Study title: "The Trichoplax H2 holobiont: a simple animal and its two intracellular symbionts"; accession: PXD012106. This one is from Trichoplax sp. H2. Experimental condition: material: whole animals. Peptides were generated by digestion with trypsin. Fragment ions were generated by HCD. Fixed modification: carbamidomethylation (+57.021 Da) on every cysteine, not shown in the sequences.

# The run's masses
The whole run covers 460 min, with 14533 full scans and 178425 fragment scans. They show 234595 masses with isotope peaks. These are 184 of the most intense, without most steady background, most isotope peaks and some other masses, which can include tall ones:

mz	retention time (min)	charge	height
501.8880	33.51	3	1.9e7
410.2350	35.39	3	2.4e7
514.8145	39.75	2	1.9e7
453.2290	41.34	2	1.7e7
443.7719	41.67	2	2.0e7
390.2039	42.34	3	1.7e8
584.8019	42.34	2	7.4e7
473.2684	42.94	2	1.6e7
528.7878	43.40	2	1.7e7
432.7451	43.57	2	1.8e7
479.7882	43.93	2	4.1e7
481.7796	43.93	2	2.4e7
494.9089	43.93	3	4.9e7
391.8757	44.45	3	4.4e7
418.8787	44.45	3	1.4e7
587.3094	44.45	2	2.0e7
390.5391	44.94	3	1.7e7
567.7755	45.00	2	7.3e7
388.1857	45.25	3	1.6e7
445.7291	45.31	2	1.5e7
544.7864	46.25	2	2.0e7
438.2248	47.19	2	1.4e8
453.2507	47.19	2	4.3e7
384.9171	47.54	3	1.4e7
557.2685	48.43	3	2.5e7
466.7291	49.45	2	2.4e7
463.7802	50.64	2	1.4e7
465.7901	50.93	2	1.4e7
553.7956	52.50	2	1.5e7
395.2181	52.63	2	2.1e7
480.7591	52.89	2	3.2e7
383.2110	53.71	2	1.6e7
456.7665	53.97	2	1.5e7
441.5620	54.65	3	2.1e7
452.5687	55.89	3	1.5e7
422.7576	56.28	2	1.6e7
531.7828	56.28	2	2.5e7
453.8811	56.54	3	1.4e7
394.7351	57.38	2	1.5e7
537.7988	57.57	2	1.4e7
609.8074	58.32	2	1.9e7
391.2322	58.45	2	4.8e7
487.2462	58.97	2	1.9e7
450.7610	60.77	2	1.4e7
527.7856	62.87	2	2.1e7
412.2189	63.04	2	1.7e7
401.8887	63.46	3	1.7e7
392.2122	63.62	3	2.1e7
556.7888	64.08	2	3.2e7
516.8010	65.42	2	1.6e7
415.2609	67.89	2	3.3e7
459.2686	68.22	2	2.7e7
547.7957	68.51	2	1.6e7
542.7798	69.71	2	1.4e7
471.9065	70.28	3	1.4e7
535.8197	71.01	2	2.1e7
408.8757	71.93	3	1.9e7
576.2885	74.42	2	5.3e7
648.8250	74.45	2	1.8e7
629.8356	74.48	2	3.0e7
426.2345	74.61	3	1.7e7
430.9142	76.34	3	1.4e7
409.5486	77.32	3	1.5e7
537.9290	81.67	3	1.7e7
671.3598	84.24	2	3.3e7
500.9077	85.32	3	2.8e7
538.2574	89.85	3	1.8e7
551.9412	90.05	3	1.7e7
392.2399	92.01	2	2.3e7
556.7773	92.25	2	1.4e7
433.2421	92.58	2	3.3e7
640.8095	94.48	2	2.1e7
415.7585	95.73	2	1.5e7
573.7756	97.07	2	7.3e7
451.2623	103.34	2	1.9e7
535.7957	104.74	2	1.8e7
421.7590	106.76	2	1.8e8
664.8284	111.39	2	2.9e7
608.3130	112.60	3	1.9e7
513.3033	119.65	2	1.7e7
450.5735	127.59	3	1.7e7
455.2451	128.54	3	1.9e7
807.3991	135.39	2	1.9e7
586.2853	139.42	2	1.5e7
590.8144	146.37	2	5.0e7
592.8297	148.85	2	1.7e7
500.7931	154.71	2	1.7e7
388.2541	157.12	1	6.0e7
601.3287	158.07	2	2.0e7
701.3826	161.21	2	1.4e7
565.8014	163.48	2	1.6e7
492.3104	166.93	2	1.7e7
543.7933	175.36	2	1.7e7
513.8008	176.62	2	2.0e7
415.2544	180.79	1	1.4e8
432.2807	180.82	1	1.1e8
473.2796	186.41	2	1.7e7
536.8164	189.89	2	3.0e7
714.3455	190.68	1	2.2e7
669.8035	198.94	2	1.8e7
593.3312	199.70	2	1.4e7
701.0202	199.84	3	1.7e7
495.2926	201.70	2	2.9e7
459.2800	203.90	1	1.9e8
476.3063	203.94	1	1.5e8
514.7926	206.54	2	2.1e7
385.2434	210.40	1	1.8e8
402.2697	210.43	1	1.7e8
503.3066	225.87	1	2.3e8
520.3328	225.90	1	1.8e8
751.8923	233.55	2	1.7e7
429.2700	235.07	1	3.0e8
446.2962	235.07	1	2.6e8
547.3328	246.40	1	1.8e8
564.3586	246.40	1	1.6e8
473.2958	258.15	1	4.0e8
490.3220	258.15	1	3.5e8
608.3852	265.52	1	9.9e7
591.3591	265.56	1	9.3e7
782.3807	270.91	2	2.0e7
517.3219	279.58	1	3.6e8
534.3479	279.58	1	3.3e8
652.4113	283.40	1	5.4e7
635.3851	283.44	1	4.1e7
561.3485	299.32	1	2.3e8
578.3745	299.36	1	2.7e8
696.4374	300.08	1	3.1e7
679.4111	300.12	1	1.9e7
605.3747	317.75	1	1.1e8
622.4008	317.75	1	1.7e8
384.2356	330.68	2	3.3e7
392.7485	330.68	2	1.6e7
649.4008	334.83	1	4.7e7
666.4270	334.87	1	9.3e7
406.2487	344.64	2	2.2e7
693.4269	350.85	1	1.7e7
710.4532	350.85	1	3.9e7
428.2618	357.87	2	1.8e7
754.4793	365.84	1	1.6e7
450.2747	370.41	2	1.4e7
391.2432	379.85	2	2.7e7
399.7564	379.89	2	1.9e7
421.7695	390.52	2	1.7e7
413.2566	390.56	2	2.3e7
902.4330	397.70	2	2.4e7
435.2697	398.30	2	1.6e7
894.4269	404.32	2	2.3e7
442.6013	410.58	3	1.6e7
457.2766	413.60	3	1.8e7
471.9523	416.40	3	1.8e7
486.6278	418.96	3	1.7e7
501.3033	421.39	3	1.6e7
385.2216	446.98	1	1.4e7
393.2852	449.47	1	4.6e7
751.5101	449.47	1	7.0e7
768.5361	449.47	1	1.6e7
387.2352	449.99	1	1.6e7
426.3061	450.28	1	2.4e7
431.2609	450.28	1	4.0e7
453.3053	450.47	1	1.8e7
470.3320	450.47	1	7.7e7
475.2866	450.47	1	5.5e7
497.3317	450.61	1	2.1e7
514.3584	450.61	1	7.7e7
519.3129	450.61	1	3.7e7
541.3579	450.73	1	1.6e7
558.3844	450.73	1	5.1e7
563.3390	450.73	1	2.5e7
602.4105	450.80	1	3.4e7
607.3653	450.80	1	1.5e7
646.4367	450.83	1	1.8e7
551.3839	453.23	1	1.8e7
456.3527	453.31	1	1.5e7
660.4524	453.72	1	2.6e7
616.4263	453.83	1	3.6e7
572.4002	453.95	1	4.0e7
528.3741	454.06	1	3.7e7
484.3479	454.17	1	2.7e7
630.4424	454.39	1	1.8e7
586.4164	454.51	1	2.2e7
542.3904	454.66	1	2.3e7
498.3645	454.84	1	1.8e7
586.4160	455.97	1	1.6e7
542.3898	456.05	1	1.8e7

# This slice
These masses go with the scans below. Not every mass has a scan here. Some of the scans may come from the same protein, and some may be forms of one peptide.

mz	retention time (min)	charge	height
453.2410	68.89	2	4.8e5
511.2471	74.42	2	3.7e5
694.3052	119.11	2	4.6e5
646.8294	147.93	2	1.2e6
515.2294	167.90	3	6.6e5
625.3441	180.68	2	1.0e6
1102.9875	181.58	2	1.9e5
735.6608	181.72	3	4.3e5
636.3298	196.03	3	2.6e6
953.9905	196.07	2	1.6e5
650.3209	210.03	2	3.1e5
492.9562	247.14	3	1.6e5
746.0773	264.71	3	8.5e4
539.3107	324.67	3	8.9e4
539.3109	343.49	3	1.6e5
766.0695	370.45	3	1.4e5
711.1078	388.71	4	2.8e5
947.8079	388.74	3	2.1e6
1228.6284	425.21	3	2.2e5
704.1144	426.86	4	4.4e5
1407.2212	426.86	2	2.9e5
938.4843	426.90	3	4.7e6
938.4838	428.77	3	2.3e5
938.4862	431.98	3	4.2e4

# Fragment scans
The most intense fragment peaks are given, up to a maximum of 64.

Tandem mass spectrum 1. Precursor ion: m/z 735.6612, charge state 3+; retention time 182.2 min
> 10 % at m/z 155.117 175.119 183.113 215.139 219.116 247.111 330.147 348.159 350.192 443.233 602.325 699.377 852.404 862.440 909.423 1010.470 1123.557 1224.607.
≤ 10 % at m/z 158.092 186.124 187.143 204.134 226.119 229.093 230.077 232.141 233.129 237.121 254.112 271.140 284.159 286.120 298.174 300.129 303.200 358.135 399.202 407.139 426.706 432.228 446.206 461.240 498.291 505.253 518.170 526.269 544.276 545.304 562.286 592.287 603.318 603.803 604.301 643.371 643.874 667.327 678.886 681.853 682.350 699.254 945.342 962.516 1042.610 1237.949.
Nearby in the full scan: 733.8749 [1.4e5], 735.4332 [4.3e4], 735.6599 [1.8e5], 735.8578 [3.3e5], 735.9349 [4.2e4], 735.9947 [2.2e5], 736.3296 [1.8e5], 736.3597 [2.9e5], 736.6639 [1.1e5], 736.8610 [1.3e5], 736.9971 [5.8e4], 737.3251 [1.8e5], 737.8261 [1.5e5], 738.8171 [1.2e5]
Fragment assignments: {"y_1 +R": 175.119, "y_4 +EQL": 545.304, "y_5 +G": 602.325, "y_6 +P": 699.377, "y_6^2+": 350.192, "y_7 +Y": 862.440, "b_2 +ND": 230.077, "b_3 +Q": 358.135, "b_4 +C": 518.170, "b_7 +YTY": 945.342, "y_1-NH3": 158.092, "y_6-NH3": 682.350, "int GGN": 229.093, "int GNV": 271.140, "int AGGN": 300.129}
Candidate: NDQCYTYAGGNVYPGEQLR
Confidence: 99%
From: thioredoxin-dependent peroxiredoxin (TRIADDRAFT_37785, B3RX50, Trichoplax adhaerens)

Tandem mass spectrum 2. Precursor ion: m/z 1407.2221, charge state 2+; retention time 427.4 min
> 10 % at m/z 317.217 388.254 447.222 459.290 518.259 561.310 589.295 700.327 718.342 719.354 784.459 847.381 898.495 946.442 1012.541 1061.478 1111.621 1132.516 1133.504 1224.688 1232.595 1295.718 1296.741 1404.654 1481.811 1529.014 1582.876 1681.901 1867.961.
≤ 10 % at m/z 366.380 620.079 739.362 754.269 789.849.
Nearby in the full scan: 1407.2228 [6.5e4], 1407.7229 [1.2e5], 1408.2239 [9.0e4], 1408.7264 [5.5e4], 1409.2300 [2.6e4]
Fragment assignments: {"y_3 +GLK": 317.217, "y_4 +A": 388.254, "y_5 +A": 459.290, "y_8 +PEV": 784.459, "y_9 +N": 898.495, "y_10 +N": 1012.541, "y_11 +V": 1111.621, "y_12 +L": 1224.688, "y_13 +A": 1295.718, "y_14 +W": 1481.811, "y_15 +T": 1582.876, "y_16 +V": 1681.901, "y_18 +DA": 1867.961, "b_4": 447.222, "b_5 +A": 518.259, "b_6 +A": 589.295, "b_7 +E": 718.342, "b_8 +E": 847.381, "b_9 +V": 946.442, "b_10 +D": 1061.478, "b_11 +A": 1132.516, "b_7-H2O": 700.327}
Candidate: DFIAAAEEVDAVTWALVNNPEVAAGLK
Confidence: 99%
From: Protein disulfide-isomerase (TRIADDRAFT_52862, B3RMN2, Trichoplax adhaerens)

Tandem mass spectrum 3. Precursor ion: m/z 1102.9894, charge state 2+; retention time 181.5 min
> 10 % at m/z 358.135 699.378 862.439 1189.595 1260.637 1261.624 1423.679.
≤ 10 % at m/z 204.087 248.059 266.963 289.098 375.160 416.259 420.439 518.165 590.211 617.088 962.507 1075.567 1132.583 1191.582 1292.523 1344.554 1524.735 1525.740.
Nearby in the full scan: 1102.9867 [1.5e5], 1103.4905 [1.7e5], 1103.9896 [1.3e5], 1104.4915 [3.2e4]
The same neutral mass as scan 1, at another charge. Shared peaks include that scan's b_3, b_4, y_6 and y_7.
Fragment assignments: {"y_3 +QLR": 416.259, "y_6 +PGE": 699.378, "y_7 +Y": 862.439, "y_9 +NV": 1075.567, "y_10 +G": 1132.583, "y_11 +G": 1189.595, "y_12 +A": 1260.637, "y_13 +Y": 1423.679, "y_14 +T": 1524.735, "b_3 +NDQ": 358.135, "b_4 +C": 518.165, "int QC": 289.098, "y_14 iso1": 1525.740}
Candidate: NDQCYTYAGGNVYPGEQLR
Confidence: 99%
From: thioredoxin-dependent peroxiredoxin (TRIADDRAFT_37785, B3RX50, Trichoplax adhaerens)

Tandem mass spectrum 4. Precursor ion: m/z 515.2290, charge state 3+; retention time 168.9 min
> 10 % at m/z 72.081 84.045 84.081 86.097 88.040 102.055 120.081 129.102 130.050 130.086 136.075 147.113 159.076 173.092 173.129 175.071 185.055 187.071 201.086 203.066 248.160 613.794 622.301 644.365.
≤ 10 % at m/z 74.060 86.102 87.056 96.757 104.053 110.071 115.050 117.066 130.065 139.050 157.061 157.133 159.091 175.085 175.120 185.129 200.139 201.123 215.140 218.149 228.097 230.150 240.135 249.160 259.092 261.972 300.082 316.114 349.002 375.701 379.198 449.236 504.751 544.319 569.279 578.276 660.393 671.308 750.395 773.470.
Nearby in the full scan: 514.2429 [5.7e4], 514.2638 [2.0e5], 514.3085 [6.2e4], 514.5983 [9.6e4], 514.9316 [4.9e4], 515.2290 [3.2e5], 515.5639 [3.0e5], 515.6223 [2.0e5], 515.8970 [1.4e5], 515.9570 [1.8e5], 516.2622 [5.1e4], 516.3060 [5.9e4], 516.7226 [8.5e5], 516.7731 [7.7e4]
Fragment assignments: {"y_1 +K": 147.113, "y_1^2+": 74.060, "y_2 +T": 248.160, "y_3 +M": 379.198, "y_5 +GW": 622.301, "y_6 +K": 750.395, "y_6^2+": 375.701, "y_7^2+ +F": 449.236, "y_9^2+ +EE": 578.276, "y_10^2+ +A": 613.794, "y_11^2+ +D": 671.308, "b_2 +DS": 203.066, "y_1-H2O": 129.102, "y_1-NH3": 130.086, "y_2-H2O": 230.150, "y_8-H2O^2+": 504.751, "b_2-H2O": 185.055, "b_3-H2O": 300.082, "a_1": 88.040, "a_2": 175.071, "int DAE": 316.114, "imm(E-H2O)": 84.045, "imm(K-NH3)": 84.081, "imm(E)": 102.055, "imm(M)": 104.053, "imm(F)": 120.081, "imm(W)": 159.091}
Candidate: DSDAEEFKGWMTK
Confidence: 99%
From: Protein disulfide-isomerase (TRIADDRAFT_52862, B3RMN2, Trichoplax adhaerens)

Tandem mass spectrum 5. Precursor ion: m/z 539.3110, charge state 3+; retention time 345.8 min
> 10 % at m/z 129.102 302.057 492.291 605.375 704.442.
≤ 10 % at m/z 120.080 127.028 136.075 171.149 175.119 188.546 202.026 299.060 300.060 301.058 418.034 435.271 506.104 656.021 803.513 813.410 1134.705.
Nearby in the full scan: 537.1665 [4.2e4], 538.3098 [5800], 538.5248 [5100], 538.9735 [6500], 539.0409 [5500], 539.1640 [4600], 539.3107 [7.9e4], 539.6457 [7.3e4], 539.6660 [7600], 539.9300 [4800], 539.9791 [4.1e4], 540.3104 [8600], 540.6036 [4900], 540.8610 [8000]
Fragment assignments: {"y_1 +R": 175.119, "y_3 +LF": 435.271, "y_4 +G": 492.291, "y_5 +L": 605.375, "y_6 +V": 704.442, "y_7 +V": 803.513, "b_7": 813.410, "imm(F)": 120.080}
Candidate: LKNENDVVVLGLFR
Confidence: 90%
From: Protein disulfide-isomerase (TRIADDRAFT_52862, B3RMN2, Trichoplax adhaerens)

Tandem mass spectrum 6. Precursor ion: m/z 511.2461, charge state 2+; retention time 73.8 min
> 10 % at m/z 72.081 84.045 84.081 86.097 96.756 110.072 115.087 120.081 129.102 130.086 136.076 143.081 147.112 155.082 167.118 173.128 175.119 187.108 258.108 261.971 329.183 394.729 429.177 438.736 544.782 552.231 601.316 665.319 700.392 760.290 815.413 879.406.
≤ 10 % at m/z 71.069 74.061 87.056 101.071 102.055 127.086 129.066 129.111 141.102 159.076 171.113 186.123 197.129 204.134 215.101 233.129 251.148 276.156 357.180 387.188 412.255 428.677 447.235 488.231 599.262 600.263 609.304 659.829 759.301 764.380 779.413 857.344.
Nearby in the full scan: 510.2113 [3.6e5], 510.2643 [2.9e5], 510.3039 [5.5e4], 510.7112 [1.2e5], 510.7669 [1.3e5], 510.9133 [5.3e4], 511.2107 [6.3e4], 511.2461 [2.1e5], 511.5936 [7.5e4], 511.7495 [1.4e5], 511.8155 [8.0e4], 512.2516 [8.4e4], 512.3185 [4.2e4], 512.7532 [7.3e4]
Fragment assignments: {"y_1 +K": 147.112, "y_2 +E": 276.156, "y_4 +M(ox)E": 552.231, "y_5 +L": 665.319, "y_6 +V": 764.380, "y_7 +D": 879.406, "b_2 +AA": 143.081, "b_3 +D": 258.108, "b_4 +V": 357.180, "y_1-H2O": 129.102, "y_1-NH3": 130.086, "y_3-H2O": 387.188, "y_4-CH4SO": 488.231, "y_5-CH4SO": 601.316, "y_7-CH4SO": 815.413, "a_2": 115.087, "a_4": 329.183, "int DV-CO": 187.108, "int DV": 215.101, "imm(V)": 72.081, "imm(E-H2O)": 84.045, "imm(K-NH3)": 84.081, "imm(L/I)": 86.097, "imm(E)": 102.055}
Candidate: AADVLM(ox)EEK
Confidence: 99%
From: Protein disulfide-isomerase (TRIADDRAFT_52862, B3RMN2, Trichoplax adhaerens)

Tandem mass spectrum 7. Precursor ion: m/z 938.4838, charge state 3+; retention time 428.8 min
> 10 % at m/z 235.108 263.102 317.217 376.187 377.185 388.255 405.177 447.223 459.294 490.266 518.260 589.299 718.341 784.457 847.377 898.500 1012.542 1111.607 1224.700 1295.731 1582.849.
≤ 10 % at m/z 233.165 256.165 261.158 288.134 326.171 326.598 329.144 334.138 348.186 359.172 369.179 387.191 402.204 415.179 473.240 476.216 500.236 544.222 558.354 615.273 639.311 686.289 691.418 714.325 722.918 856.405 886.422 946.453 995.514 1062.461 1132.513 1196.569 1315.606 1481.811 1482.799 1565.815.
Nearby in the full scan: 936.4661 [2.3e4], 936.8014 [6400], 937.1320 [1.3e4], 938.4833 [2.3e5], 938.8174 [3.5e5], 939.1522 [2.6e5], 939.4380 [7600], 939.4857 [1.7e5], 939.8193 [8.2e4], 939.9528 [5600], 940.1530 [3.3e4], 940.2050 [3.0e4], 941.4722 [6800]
The same neutral mass as scan 2, at another charge. Shared peaks include that scan's y_8, y_9, y_10, y_11, y_12, y_13, y_14 and y_15.
Fragment assignments: {"y_3 +GLK": 317.217, "y_4 +A": 388.255, "y_5 +A": 459.294, "y_8 +PEV": 784.457, "y_9 +N": 898.500, "y_10 +N": 1012.542, "y_11 +V": 1111.607, "y_12 +L": 1224.700, "y_13 +A": 1295.731, "y_14 +W": 1481.811, "y_15 +T": 1582.849, "b_2 +DF": 263.102, "b_3 +I": 376.187, "b_4 +A": 447.223, "b_5 +A": 518.260, "b_6 +A": 589.299, "b_7 +E": 718.341, "b_8 +E": 847.377, "b_9 +V": 946.453, "b_11 +DA": 1132.513, "y_10-NH3": 995.514, "a_2": 235.108, "a_5": 490.266, "int FI-CO": 233.165, "int IAA": 256.165, "int FI": 261.158, "int TW": 288.134, "int PEV": 326.171, "int TWA": 359.172, "int EVDA": 415.179}
Candidate: DFIAAAEEVDAVTWALVNNPEVAAGLK
Confidence: 99%
From: Protein disulfide-isomerase (TRIADDRAFT_52862, B3RMN2, Trichoplax adhaerens)

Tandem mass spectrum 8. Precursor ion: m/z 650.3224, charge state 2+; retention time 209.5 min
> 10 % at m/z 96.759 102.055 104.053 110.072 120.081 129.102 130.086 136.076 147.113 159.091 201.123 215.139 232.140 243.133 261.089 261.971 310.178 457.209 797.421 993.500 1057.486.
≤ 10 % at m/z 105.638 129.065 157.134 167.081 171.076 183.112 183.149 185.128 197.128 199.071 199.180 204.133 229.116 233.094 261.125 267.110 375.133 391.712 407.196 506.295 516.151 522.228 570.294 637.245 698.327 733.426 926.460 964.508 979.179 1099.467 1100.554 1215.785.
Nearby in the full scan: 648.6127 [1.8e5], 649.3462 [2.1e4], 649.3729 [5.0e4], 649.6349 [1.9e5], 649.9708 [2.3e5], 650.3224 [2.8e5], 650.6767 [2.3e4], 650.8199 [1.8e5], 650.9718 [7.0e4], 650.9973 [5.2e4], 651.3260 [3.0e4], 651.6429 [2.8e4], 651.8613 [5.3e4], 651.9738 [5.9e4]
Fragment assignments: {"y_1 +K": 147.113, "y_2 +Y": 310.178, "y_3 +M(ox)": 457.209, "y_4 +I": 570.294, "y_6 +NI": 797.421, "y_7 +E": 926.460, "y_8 +M": 1057.486, "b_2 +IE": 243.133, "y_1-H2O": 129.102, "y_1-NH3": 130.086, "y_4-CH4SO": 506.295, "y_6-CH4SO": 733.426, "y_8-CH4SO": 993.500, "a_2": 215.139, "int EM-CO": 233.094, "int EM": 261.089, "int IM(ox)": 261.125, "int MEN": 375.133, "imm(E)": 102.055, "imm(M)": 104.053, "imm(Y)": 136.076}
Candidate: IEMENIIM(ox)YK
Confidence: 99%
From: Protein disulfide-isomerase (TRIADDRAFT_52862, B3RMN2, Trichoplax adhaerens)

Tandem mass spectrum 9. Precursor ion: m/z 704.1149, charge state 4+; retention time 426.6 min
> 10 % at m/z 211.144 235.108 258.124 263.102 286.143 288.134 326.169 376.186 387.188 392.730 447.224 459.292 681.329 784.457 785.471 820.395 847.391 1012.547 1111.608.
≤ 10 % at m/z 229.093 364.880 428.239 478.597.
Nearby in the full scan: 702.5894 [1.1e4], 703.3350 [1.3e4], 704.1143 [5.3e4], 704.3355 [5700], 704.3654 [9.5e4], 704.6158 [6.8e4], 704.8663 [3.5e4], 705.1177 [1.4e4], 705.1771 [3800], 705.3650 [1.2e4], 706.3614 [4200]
Same neutral mass as scan 2, at another charge. The peaks in common include scan 2's b_4, b_8, y_5, y_8, y_10 and y_11.
Fragment assignments: {"y_5": 459.292, "y_8 +PEV": 784.457, "y_8^2+": 392.730, "y_10 +NN": 1012.547, "y_11 +V": 1111.608, "b_2 +DF": 263.102, "b_3 +I": 376.186, "b_4 +A": 447.224, "b_8": 847.391, "a_2": 235.108, "int NN": 229.093, "int WA": 258.124, "int TW": 288.134, "int PEV": 326.169, "int DAVT": 387.188}
Candidate: DFIAAAEEVDAVTWALVNNPEVAAGLK
Confidence: 90%
From: Protein disulfide-isomerase (TRIADDRAFT_52862, B3RMN2, Trichoplax adhaerens)

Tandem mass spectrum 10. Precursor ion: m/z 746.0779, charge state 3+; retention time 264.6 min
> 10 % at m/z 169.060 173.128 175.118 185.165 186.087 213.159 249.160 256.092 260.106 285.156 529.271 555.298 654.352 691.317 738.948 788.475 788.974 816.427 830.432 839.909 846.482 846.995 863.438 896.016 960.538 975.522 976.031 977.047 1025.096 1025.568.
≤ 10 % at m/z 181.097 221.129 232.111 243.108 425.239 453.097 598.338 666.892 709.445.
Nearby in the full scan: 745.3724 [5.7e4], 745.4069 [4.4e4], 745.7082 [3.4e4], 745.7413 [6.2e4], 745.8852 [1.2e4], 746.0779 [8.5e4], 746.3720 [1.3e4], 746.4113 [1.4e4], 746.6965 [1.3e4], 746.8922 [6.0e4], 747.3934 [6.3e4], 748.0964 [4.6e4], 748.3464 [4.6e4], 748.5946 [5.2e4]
Fragment assignments: none made
Candidate: no reliable match

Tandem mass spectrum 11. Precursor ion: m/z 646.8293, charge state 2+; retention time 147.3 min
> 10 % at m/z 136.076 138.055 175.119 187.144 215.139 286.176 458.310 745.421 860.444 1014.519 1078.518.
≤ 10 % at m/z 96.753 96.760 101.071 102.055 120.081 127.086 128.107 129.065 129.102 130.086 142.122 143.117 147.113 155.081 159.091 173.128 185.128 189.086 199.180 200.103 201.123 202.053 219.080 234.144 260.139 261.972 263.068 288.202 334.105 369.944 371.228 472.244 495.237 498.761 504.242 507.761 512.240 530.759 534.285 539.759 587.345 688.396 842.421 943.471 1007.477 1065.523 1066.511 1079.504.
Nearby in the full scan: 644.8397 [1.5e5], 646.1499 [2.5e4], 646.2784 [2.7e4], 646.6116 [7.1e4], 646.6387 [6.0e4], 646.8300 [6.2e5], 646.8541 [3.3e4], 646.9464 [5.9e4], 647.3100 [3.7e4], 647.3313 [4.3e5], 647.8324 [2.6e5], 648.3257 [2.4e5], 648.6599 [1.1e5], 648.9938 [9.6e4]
Fragment assignments: none made
Candidate: none found

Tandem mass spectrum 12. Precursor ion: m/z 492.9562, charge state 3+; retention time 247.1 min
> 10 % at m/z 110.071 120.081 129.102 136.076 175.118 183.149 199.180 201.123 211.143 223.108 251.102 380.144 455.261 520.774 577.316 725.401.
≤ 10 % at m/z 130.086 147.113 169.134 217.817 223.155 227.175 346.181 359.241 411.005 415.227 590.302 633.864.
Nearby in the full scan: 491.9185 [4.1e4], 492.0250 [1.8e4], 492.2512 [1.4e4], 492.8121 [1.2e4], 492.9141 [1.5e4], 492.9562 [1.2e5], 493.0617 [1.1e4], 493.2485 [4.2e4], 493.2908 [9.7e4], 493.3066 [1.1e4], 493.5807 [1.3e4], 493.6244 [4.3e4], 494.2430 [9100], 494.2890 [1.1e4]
Fragment assignments: {"y_1 +R": 175.118, "y_3 +IA": 359.241, "y_6 +THQ": 725.401, "y_9^2+ +SDI": 520.774, "y_10^2+ +L": 577.316, "y_11^2+ +L": 633.864, "y_12^3+ +P": 455.261, "b_2 +IP": 211.143, "a_2": 183.149, "imm(H)": 110.071}
Candidate: IPLLSDITHQIAR
Confidence: 99%
From: thioredoxin-dependent peroxiredoxin (TRIADDRAFT_37785, B3RX50, Trichoplax adhaerens)

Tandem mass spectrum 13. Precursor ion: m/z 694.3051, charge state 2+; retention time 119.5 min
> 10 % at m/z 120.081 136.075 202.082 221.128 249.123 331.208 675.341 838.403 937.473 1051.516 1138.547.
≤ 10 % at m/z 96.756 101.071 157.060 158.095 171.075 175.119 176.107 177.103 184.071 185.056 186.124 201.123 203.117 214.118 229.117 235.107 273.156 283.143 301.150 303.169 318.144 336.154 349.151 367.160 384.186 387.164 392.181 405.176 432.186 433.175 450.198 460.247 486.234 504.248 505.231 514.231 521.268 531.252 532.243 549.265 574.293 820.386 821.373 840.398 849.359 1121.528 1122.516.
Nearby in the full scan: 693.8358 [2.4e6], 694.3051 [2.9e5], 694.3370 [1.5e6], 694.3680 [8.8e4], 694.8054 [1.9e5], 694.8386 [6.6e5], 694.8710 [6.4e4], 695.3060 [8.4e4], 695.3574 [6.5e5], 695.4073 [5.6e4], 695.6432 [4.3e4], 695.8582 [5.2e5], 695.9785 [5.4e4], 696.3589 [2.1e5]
Fragment assignments: {"y_4": 505.231, "y_7 +SEQ": 849.359, "b_2 +LD": 229.117, "b_3 +Y": 392.181, "a_2": 201.123, "imm(Q)": 101.071, "imm(F)": 120.081, "imm(Y)": 136.075}
Candidate: LDYFSEQNKDE
Confidence: 90%
From: thioredoxin-dependent peroxiredoxin (TRIADDRAFT_37785, B3RX50, Trichoplax adhaerens)
Likely interfering peptide: TFSNVYTNEGVR (2+, m/z 693.84): y_1 175.119, b_2 249.123, y_3 331.208, b_3 336.154, b_4 450.198, b_5 549.265, y_5 574.293, y_6 675.341, y_7 838.403, y_8 937.473, y_9 1051.516, y_10 1138.547

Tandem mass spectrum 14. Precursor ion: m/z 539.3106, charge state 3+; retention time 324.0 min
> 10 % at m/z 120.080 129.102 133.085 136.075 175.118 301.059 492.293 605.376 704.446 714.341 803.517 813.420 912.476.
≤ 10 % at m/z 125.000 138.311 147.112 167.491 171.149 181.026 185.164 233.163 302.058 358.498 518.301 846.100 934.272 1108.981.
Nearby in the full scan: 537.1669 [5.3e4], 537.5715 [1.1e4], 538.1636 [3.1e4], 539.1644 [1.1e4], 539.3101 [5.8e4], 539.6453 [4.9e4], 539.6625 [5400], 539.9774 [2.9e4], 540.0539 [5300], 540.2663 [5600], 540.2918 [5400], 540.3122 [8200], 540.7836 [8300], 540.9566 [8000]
Same precursor as scan 5, but 22 min earlier. Shared peaks include scan 5's b_7, y_1, y_4, y_5, y_6 and y_7.
Fragment assignments: {"y_1 +R": 175.118, "y_4 +GLF": 492.293, "y_5 +L": 605.376, "y_6 +V": 704.446, "y_7 +V": 803.517, "b_6": 714.341, "b_7 +V": 813.420, "b_8 +V": 912.476, "imm(F)": 120.080}
Candidate: LKNENDVVVLGLFR
Confidence: 90%
From: Protein disulfide-isomerase (TRIADDRAFT_52862, B3RMN2, Trichoplax adhaerens)

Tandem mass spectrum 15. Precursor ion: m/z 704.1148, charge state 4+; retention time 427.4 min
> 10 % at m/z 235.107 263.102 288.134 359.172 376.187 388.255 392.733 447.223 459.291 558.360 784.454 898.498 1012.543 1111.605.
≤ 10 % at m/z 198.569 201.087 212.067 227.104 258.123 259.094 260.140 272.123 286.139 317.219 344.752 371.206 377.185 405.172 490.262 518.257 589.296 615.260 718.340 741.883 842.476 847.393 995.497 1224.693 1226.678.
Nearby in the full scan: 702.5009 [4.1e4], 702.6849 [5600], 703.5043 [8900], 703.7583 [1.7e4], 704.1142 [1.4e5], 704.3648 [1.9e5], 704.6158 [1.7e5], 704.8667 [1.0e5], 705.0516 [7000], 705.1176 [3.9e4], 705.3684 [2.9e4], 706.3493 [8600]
Same precursor as scan 9. Shared peaks include scan 9's b_3, b_4, b_8, y_5, y_8, y_8^2+, y_10 and y_11.
Fragment assignments: {"y_3 +GLK": 317.219, "y_4 +A": 388.255, "y_5 +A": 459.291, "y_6 +V": 558.360, "y_8 +PE": 784.454, "y_8^2+": 392.733, "y_9 +N": 898.498, "y_10 +N": 1012.543, "y_11 +V": 1111.605, "y_12 +L": 1224.693, "b_2 +DF": 263.102, "b_3 +I": 376.187, "b_4 +A": 447.223, "b_5 +A": 518.257, "b_6 +A": 589.296, "b_7 +E": 718.340, "b_8 +E": 847.393, "a_2": 235.107, "a_5": 490.262, "int AE": 201.087, "int PE": 227.104, "int WA": 258.123, "int EE": 259.094, "int TW-CO": 260.140, "int AAE": 272.123, "int VDA": 286.139, "int TW": 288.134, "int TWA": 359.172, "int WAL": 371.206}
Candidate: DFIAAAEEVDAVTWALVNNPEVAAGLK
Confidence: 99%
From: Protein disulfide-isomerase (TRIADDRAFT_52862, B3RMN2, Trichoplax adhaerens)

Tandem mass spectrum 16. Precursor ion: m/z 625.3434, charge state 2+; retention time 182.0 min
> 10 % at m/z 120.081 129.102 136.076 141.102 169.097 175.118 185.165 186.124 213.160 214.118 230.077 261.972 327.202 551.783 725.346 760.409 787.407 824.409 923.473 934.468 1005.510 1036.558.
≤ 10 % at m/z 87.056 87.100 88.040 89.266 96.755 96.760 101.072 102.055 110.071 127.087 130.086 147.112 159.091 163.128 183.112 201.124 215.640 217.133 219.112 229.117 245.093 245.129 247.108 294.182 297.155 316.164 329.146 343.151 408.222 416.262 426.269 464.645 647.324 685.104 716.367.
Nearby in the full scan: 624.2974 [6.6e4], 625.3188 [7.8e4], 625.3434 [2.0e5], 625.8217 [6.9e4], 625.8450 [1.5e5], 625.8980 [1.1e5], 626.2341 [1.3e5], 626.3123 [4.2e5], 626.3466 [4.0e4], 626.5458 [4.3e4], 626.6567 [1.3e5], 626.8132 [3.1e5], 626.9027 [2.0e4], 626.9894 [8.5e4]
Fragment assignments: {"y_1 +K": 147.112, "y_2 +F": 294.182, "y_3 +N": 408.222, "y_6 +TTD": 725.346, "y_7 +V": 824.409, "y_8 +V": 923.473, "y_9 +L": 1036.558, "b_2 +NV": 214.118, "b_3 +L": 327.202, "b_4 +V": 426.269, "y_1-H2O": 129.102, "y_1-NH3": 130.086, "a_1": 87.056, "a_2": 186.124, "int VT-H2O": 183.112, "int VL-CO": 185.165, "int VT": 201.124, "int VL": 213.160, "int DN": 230.077, "imm(D)": 88.040, "imm(F)": 120.081}
Candidate: NVLVVTTDNFK
Confidence: 99%
From: Protein disulfide-isomerase (TRIADDRAFT_52862, B3RMN2, Trichoplax adhaerens)
Likely interfering peptide: FPAFANADIQR (2+, m/z 625.32): y_1 175.118, b_2 245.129, b_3 316.164, y_3 416.262, y_6 716.367, y_7 787.407, y_8 934.468, y_9 1005.510

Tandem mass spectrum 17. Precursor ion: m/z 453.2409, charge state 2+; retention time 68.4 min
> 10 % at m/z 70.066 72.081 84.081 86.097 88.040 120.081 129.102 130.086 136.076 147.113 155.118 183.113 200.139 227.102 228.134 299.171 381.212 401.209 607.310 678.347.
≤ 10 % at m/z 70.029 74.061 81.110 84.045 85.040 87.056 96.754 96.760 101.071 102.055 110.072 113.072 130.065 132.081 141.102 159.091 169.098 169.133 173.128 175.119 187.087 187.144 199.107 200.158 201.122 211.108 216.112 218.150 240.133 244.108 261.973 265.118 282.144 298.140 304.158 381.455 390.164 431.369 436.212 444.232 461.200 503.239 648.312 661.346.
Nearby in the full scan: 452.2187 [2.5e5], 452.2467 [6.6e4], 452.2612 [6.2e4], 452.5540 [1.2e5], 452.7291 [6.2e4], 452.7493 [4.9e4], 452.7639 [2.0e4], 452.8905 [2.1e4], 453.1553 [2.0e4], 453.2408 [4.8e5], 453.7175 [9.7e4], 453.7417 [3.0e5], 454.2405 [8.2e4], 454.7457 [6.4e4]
Fragment assignments: {"y_1 +K": 147.113, "y_2 +A": 218.150, "y_3 +Y": 381.212, "y_5 +PE": 607.310, "y_5^2+": 304.158, "y_6 +A": 678.347, "b_2 +NL": 228.134, "b_3 +A": 299.171, "y_1-H2O": 129.102, "y_1-NH3": 130.086, "y_2-NH3": 201.122, "b_2-NH3": 211.108, "b_3-NH3": 282.144, "a_1": 87.056, "a_2": 200.139, "prec-H2O^2+": 444.232, "int AP-CO": 141.102, "int AP": 169.098, "int PE-CO": 199.107, "int PE": 227.102, "int APE": 298.140, "int PEY": 390.164, "int APEY": 461.200, "imm(P)": 70.066, "imm(E-H2O)": 84.045, "imm(K-NH3)": 84.081, "imm(L/I)": 86.097, "imm(E)": 102.055, "imm(Y)": 136.076}
Candidate: NLAPEYAK
Confidence: 98%
From: Protein disulfide-isomerase (TRIADDRAFT_52862, B3RMN2, Trichoplax adhaerens)

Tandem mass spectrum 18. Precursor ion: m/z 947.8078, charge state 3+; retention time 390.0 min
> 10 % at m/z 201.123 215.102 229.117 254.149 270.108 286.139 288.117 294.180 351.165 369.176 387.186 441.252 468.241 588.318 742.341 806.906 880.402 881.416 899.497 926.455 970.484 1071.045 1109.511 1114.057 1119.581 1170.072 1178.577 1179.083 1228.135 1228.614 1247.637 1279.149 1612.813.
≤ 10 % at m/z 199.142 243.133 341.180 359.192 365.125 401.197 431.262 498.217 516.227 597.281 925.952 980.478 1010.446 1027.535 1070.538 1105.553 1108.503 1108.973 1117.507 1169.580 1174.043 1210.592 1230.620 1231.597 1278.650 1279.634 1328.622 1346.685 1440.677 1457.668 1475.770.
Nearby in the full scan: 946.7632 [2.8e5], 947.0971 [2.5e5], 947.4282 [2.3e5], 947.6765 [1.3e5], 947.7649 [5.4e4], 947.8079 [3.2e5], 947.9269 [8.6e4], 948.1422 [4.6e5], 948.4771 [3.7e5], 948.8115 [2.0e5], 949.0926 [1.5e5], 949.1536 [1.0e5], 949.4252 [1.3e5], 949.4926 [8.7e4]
Fragment assignments: {"y_2 +FK": 294.180, "y_3 +F": 441.252, "y_4 +F": 588.318, "y_7 +PTL": 899.497, "y_9 +GY": 1119.581, "y_10 +Q": 1247.637, "y_13 +HEV": 1612.813, "y_13^2+": 806.906, "y_16^2+ +AQQ": 970.484, "y_18^2+ +SL": 1070.538, "y_19^2+ +S": 1114.057, "y_20^2+ +E": 1178.577, "y_22^2+ +TV": 1278.650, "b_2 +VD": 215.102, "b_3 +A": 286.139, "b_4 +T": 387.186, "y_10-NH3": 1230.620, "y_15-H2O^2+": 925.952, "y_15-NH3^2+": 926.455, "y_19-NH3^2+": 1105.553, "y_20-H2O^2+": 1169.580, "y_20-NH3^2+": 1170.072, "b_4-H2O": 369.176, "b_5-H2O": 468.241, "b_6-H2O": 597.281, "b_17-H2O^2+": 881.416, "a_4": 359.192, "int TV": 201.123, "int VE": 229.117, "int DAT-H2O": 270.108, "int DAT": 288.117, "y_20^2+ iso1": 1179.083, "y_22^2+ iso1": 1279.149}
Candidate: VDATVESSLAQQHEVQGYPTLFFFK
Confidence: 99%
From: Protein disulfide-isomerase (TRIADDRAFT_52862, B3RMN2, Trichoplax adhaerens)

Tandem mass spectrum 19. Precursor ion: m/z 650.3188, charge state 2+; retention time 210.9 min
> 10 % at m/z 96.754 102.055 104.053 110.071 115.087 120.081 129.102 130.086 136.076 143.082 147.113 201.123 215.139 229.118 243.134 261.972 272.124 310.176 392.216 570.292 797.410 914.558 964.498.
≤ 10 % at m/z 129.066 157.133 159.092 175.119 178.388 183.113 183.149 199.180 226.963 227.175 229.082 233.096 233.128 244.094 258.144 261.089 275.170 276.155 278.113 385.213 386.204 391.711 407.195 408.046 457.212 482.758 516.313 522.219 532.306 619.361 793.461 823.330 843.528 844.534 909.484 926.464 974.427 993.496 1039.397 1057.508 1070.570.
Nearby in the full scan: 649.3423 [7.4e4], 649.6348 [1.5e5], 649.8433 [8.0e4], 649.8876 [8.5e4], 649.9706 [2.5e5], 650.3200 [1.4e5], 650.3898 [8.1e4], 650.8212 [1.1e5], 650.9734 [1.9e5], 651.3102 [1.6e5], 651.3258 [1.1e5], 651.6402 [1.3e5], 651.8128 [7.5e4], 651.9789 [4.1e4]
Same precursor as scan 8. Recurring here: scan 8's b_2, y_1, y_2, y_3, y_4, y_7 and y_8.
Fragment assignments: {"y_1 +K": 147.113, "y_2 +Y": 310.176, "y_3 +M(ox)": 457.212, "y_4 +I": 570.292, "y_7 +ENI": 926.464, "y_8 +M": 1057.508, "b_2 +IE": 243.134, "y_1-H2O": 129.102, "y_1-NH3": 130.086, "a_2": 215.139, "int II-CO": 199.180, "int II": 227.175, "int EM-CO": 233.096, "int EN": 244.094, "int EM": 261.089, "imm(E)": 102.055, "imm(M)": 104.053, "imm(Y)": 136.076}
Candidate: IEMENIIM(ox)YK
Confidence: 99%
From: Protein disulfide-isomerase (TRIADDRAFT_52862, B3RMN2, Trichoplax adhaerens)

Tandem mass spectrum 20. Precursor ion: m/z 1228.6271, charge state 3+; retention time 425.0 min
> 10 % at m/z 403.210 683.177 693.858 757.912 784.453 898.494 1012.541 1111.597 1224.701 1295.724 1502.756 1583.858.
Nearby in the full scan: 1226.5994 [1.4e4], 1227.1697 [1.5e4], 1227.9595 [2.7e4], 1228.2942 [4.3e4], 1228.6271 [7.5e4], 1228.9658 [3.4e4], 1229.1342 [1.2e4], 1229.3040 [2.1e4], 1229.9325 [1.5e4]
Fragment assignments: {"y_8": 784.453, "y_9 +N": 898.494, "y_10 +N": 1012.541, "y_11 +V": 1111.597, "y_12 +L": 1224.701, "y_13 +A": 1295.724}
Candidate: DLDQATPKDFIAAAEEVDAVTWALVNNPEVAAGLK with an M+2 precursor
Confidence: 60%
From: Protein disulfide-isomerase (TRIADDRAFT_52862, B3RMN2, Trichoplax adhaerens), if the peptide is right

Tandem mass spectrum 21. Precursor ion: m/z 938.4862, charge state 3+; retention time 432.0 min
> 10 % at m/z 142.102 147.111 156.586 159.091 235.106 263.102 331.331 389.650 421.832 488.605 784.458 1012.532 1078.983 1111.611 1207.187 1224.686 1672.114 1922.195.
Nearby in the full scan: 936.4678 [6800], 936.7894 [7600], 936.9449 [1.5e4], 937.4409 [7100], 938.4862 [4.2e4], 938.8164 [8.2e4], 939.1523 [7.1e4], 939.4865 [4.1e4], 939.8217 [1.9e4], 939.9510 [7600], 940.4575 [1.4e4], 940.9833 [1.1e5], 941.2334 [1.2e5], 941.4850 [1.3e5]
The same neutral mass as scan 9, in a different charge state, but 5 min later. Recurring here: scan 9's b_2, y_8, y_10 and y_11.
Fragment assignments: {"y_1 +K": 147.111, "y_8": 784.458, "y_10 +NN": 1012.532, "y_11 +V": 1111.611, "y_12 +L": 1224.686, "b_2 +DF": 263.102, "a_2": 235.106, "imm(W)": 159.091}
Candidate: DFIAAAEEVDAVTWALVNNPEVAAGLK
Confidence: 60%
From: Protein disulfide-isomerase (TRIADDRAFT_52862, B3RMN2, Trichoplax adhaerens), if the peptide is right

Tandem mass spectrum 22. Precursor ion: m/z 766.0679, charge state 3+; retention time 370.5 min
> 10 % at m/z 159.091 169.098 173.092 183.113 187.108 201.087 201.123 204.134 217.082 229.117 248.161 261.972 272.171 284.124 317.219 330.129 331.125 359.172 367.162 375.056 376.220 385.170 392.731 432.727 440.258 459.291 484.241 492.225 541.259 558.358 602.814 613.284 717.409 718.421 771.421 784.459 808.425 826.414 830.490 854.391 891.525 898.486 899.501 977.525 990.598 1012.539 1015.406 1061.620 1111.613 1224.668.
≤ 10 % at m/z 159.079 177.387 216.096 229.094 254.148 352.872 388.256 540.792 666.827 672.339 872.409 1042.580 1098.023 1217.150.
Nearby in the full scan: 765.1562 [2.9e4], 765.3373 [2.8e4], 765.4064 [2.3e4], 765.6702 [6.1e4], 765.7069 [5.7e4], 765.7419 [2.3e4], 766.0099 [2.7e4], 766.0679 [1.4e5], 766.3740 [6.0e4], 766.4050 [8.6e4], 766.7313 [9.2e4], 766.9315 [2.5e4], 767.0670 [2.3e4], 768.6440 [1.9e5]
Relative to scan 7, this peptide measures about 517.25 Da lighter. Recurring here: that scan's y_3, y_4, y_5, y_8, y_9, y_10 and y_11. Moved by the same mass: that scan's b_7 to 201.087 (b_2 here), b_8 to 330.129 (b_3 here).
Fragment assignments: {"y_3 +GLK": 317.219, "y_4 +A": 388.256, "y_5 +A": 459.291, "y_6 +V": 558.358, "y_8 +PE": 784.459, "y_8^2+": 392.731, "y_9 +N": 898.486, "y_10 +N": 1012.539, "y_11 +V": 1111.613, "b_2 +AE": 201.087, "b_3 +E": 330.129, "a_2": 173.092, "int TWA": 359.172, "imm(W)": 159.091}
Candidate: AEEVDAVTWALVNNPEVAAGLK
Confidence: 90%
From: Protein disulfide-isomerase (TRIADDRAFT_52862, B3RMN2, Trichoplax adhaerens)

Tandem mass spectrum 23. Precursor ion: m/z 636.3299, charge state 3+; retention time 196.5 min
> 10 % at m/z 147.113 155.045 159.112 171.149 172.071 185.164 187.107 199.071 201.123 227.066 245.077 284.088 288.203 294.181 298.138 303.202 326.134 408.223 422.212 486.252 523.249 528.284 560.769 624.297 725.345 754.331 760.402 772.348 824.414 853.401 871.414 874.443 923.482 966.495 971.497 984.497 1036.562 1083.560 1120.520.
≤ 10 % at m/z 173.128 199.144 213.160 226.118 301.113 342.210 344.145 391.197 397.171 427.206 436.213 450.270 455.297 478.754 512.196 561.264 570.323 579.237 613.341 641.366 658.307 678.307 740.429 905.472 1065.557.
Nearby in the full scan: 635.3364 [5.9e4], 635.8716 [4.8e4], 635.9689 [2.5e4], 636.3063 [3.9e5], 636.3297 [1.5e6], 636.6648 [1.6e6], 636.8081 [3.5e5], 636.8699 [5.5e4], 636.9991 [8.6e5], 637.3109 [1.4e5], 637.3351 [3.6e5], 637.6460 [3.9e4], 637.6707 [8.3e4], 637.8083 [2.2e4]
Compared with scan 16, the neutral mass is about 657.30 Da heavier. Shared peaks include scan 16's y_1, y_2, y_3, y_6, y_7, y_8 and y_9. Shifted by that mass: scan 16's b_2 to 871.414 (b_8 here), b_3 to 984.497 (b_9 here), b_4 to 1083.560 (b_10 here).
Fragment assignments: {"y_1 +K": 147.113, "y_2 +F": 294.181, "y_3 +N": 408.223, "y_4 +D": 523.249, "y_5 +T": 624.297, "y_6 +T": 725.345, "y_7 +V": 824.414, "y_8 +V": 923.482, "y_9 +L": 1036.562, "b_2 +ED": 245.077, "b_3 +V": 344.145, "b_6 +ADK": 658.307, "b_7 +N": 772.348, "b_8 +V": 871.414, "b_8^2+": 436.213, "b_9 +L": 984.497, "b_10 +V": 1083.560, "y_3-NH3": 391.197, "y_8-H2O": 905.472, "b_2-H2O": 227.066, "b_3-H2O": 326.134, "b_4-H2O": 397.171, "b_5-H2O": 512.196, "b_7-H2O": 754.331, "b_8-H2O": 853.401, "b_8-H2O^2+": 427.206, "b_9-H2O": 966.495, "b_10-H2O": 1065.557, "int VV-CO": 171.149, "int VT-CO": 173.128, "int VL-CO": 185.164, "int VV": 199.144, "int VT": 201.123, "int VL": 213.160, "int KNV": 342.210, "int KNVL": 455.297}
Candidate: EDVADKNVLVVTTDNFK
Confidence: 99%
From: Protein disulfide-isomerase (TRIADDRAFT_52862, B3RMN2, Trichoplax adhaerens)

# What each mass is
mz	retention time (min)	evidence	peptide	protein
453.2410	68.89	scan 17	NLAPEYAK	Protein disulfide-isomerase (B3RMN2)
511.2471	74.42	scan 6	AADVLM(ox)EEK	Protein disulfide-isomerase (B3RMN2)
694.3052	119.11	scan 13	LDYFSEQNKDE	thioredoxin-dependent peroxiredoxin (B3RX50)
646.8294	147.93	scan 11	unassigned	-
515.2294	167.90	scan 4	DSDAEEFKGWMTK	Protein disulfide-isomerase (B3RMN2)
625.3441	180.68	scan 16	NVLVVTTDNFK	Protein disulfide-isomerase (B3RMN2)
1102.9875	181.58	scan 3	NDQCYTYAGGNVYPGEQLR	thioredoxin-dependent peroxiredoxin (B3RX50)
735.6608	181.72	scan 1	NDQCYTYAGGNVYPGEQLR	thioredoxin-dependent peroxiredoxin (B3RX50)
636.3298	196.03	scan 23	EDVADKNVLVVTTDNFK	Protein disulfide-isomerase (B3RMN2)
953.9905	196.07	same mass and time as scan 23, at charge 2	EDVADKNVLVVTTDNFK	Protein disulfide-isomerase (B3RMN2)
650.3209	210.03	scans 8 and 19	IEMENIIM(ox)YK	Protein disulfide-isomerase (B3RMN2)
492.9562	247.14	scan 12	IPLLSDITHQIAR	thioredoxin-dependent peroxiredoxin (B3RX50)
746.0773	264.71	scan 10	unassigned	-
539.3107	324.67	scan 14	LKNENDVVVLGLFR	Protein disulfide-isomerase (B3RMN2)
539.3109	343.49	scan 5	LKNENDVVVLGLFR	Protein disulfide-isomerase (B3RMN2)
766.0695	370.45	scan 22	AEEVDAVTWALVNNPEVAAGLK	Protein disulfide-isomerase (B3RMN2)
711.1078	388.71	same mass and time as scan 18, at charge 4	VDATVESSLAQQHEVQGYPTLFFFK	Protein disulfide-isomerase (B3RMN2)
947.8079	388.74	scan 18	VDATVESSLAQQHEVQGYPTLFFFK	Protein disulfide-isomerase (B3RMN2)
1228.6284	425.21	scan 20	DLDQATPKDFIAAAEEVDAVTWALVNNPEVAAGLK with an M+2 precursor (uncertain)	Protein disulfide-isomerase (B3RMN2), if the peptide is right
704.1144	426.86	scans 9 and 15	DFIAAAEEVDAVTWALVNNPEVAAGLK	Protein disulfide-isomerase (B3RMN2)
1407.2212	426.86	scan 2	DFIAAAEEVDAVTWALVNNPEVAAGLK	Protein disulfide-isomerase (B3RMN2)
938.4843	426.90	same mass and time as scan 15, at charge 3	DFIAAAEEVDAVTWALVNNPEVAAGLK	Protein disulfide-isomerase (B3RMN2)
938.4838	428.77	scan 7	DFIAAAEEVDAVTWALVNNPEVAAGLK	Protein disulfide-isomerase (B3RMN2)
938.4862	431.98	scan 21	DFIAAAEEVDAVTWALVNNPEVAAGLK (uncertain)	Protein disulfide-isomerase (B3RMN2), if the peptide is right

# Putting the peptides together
- Scans 1, 3, 12 and 13: 3 peptides of thioredoxin-dependent peroxiredoxin (TRIADDRAFT_37785, B3RX50, Trichoplax adhaerens). These scans cover residues 22-40, 146-158 and 236-246 of its 246 residues.
- Scans 2, 4, 5, 6, 7, 8, 9, 14, 15, 16, 17, 18, 19, 22 and 23: 10 peptides of Protein disulfide-isomerase (TRIADDRAFT_52862, B3RMN2, Trichoplax adhaerens). These scans cover residues 3-19, 42-58, 66-90, 130-143, 152-188 and 190-202 of its 491 residues. Scans 20 and 21 may belong here too.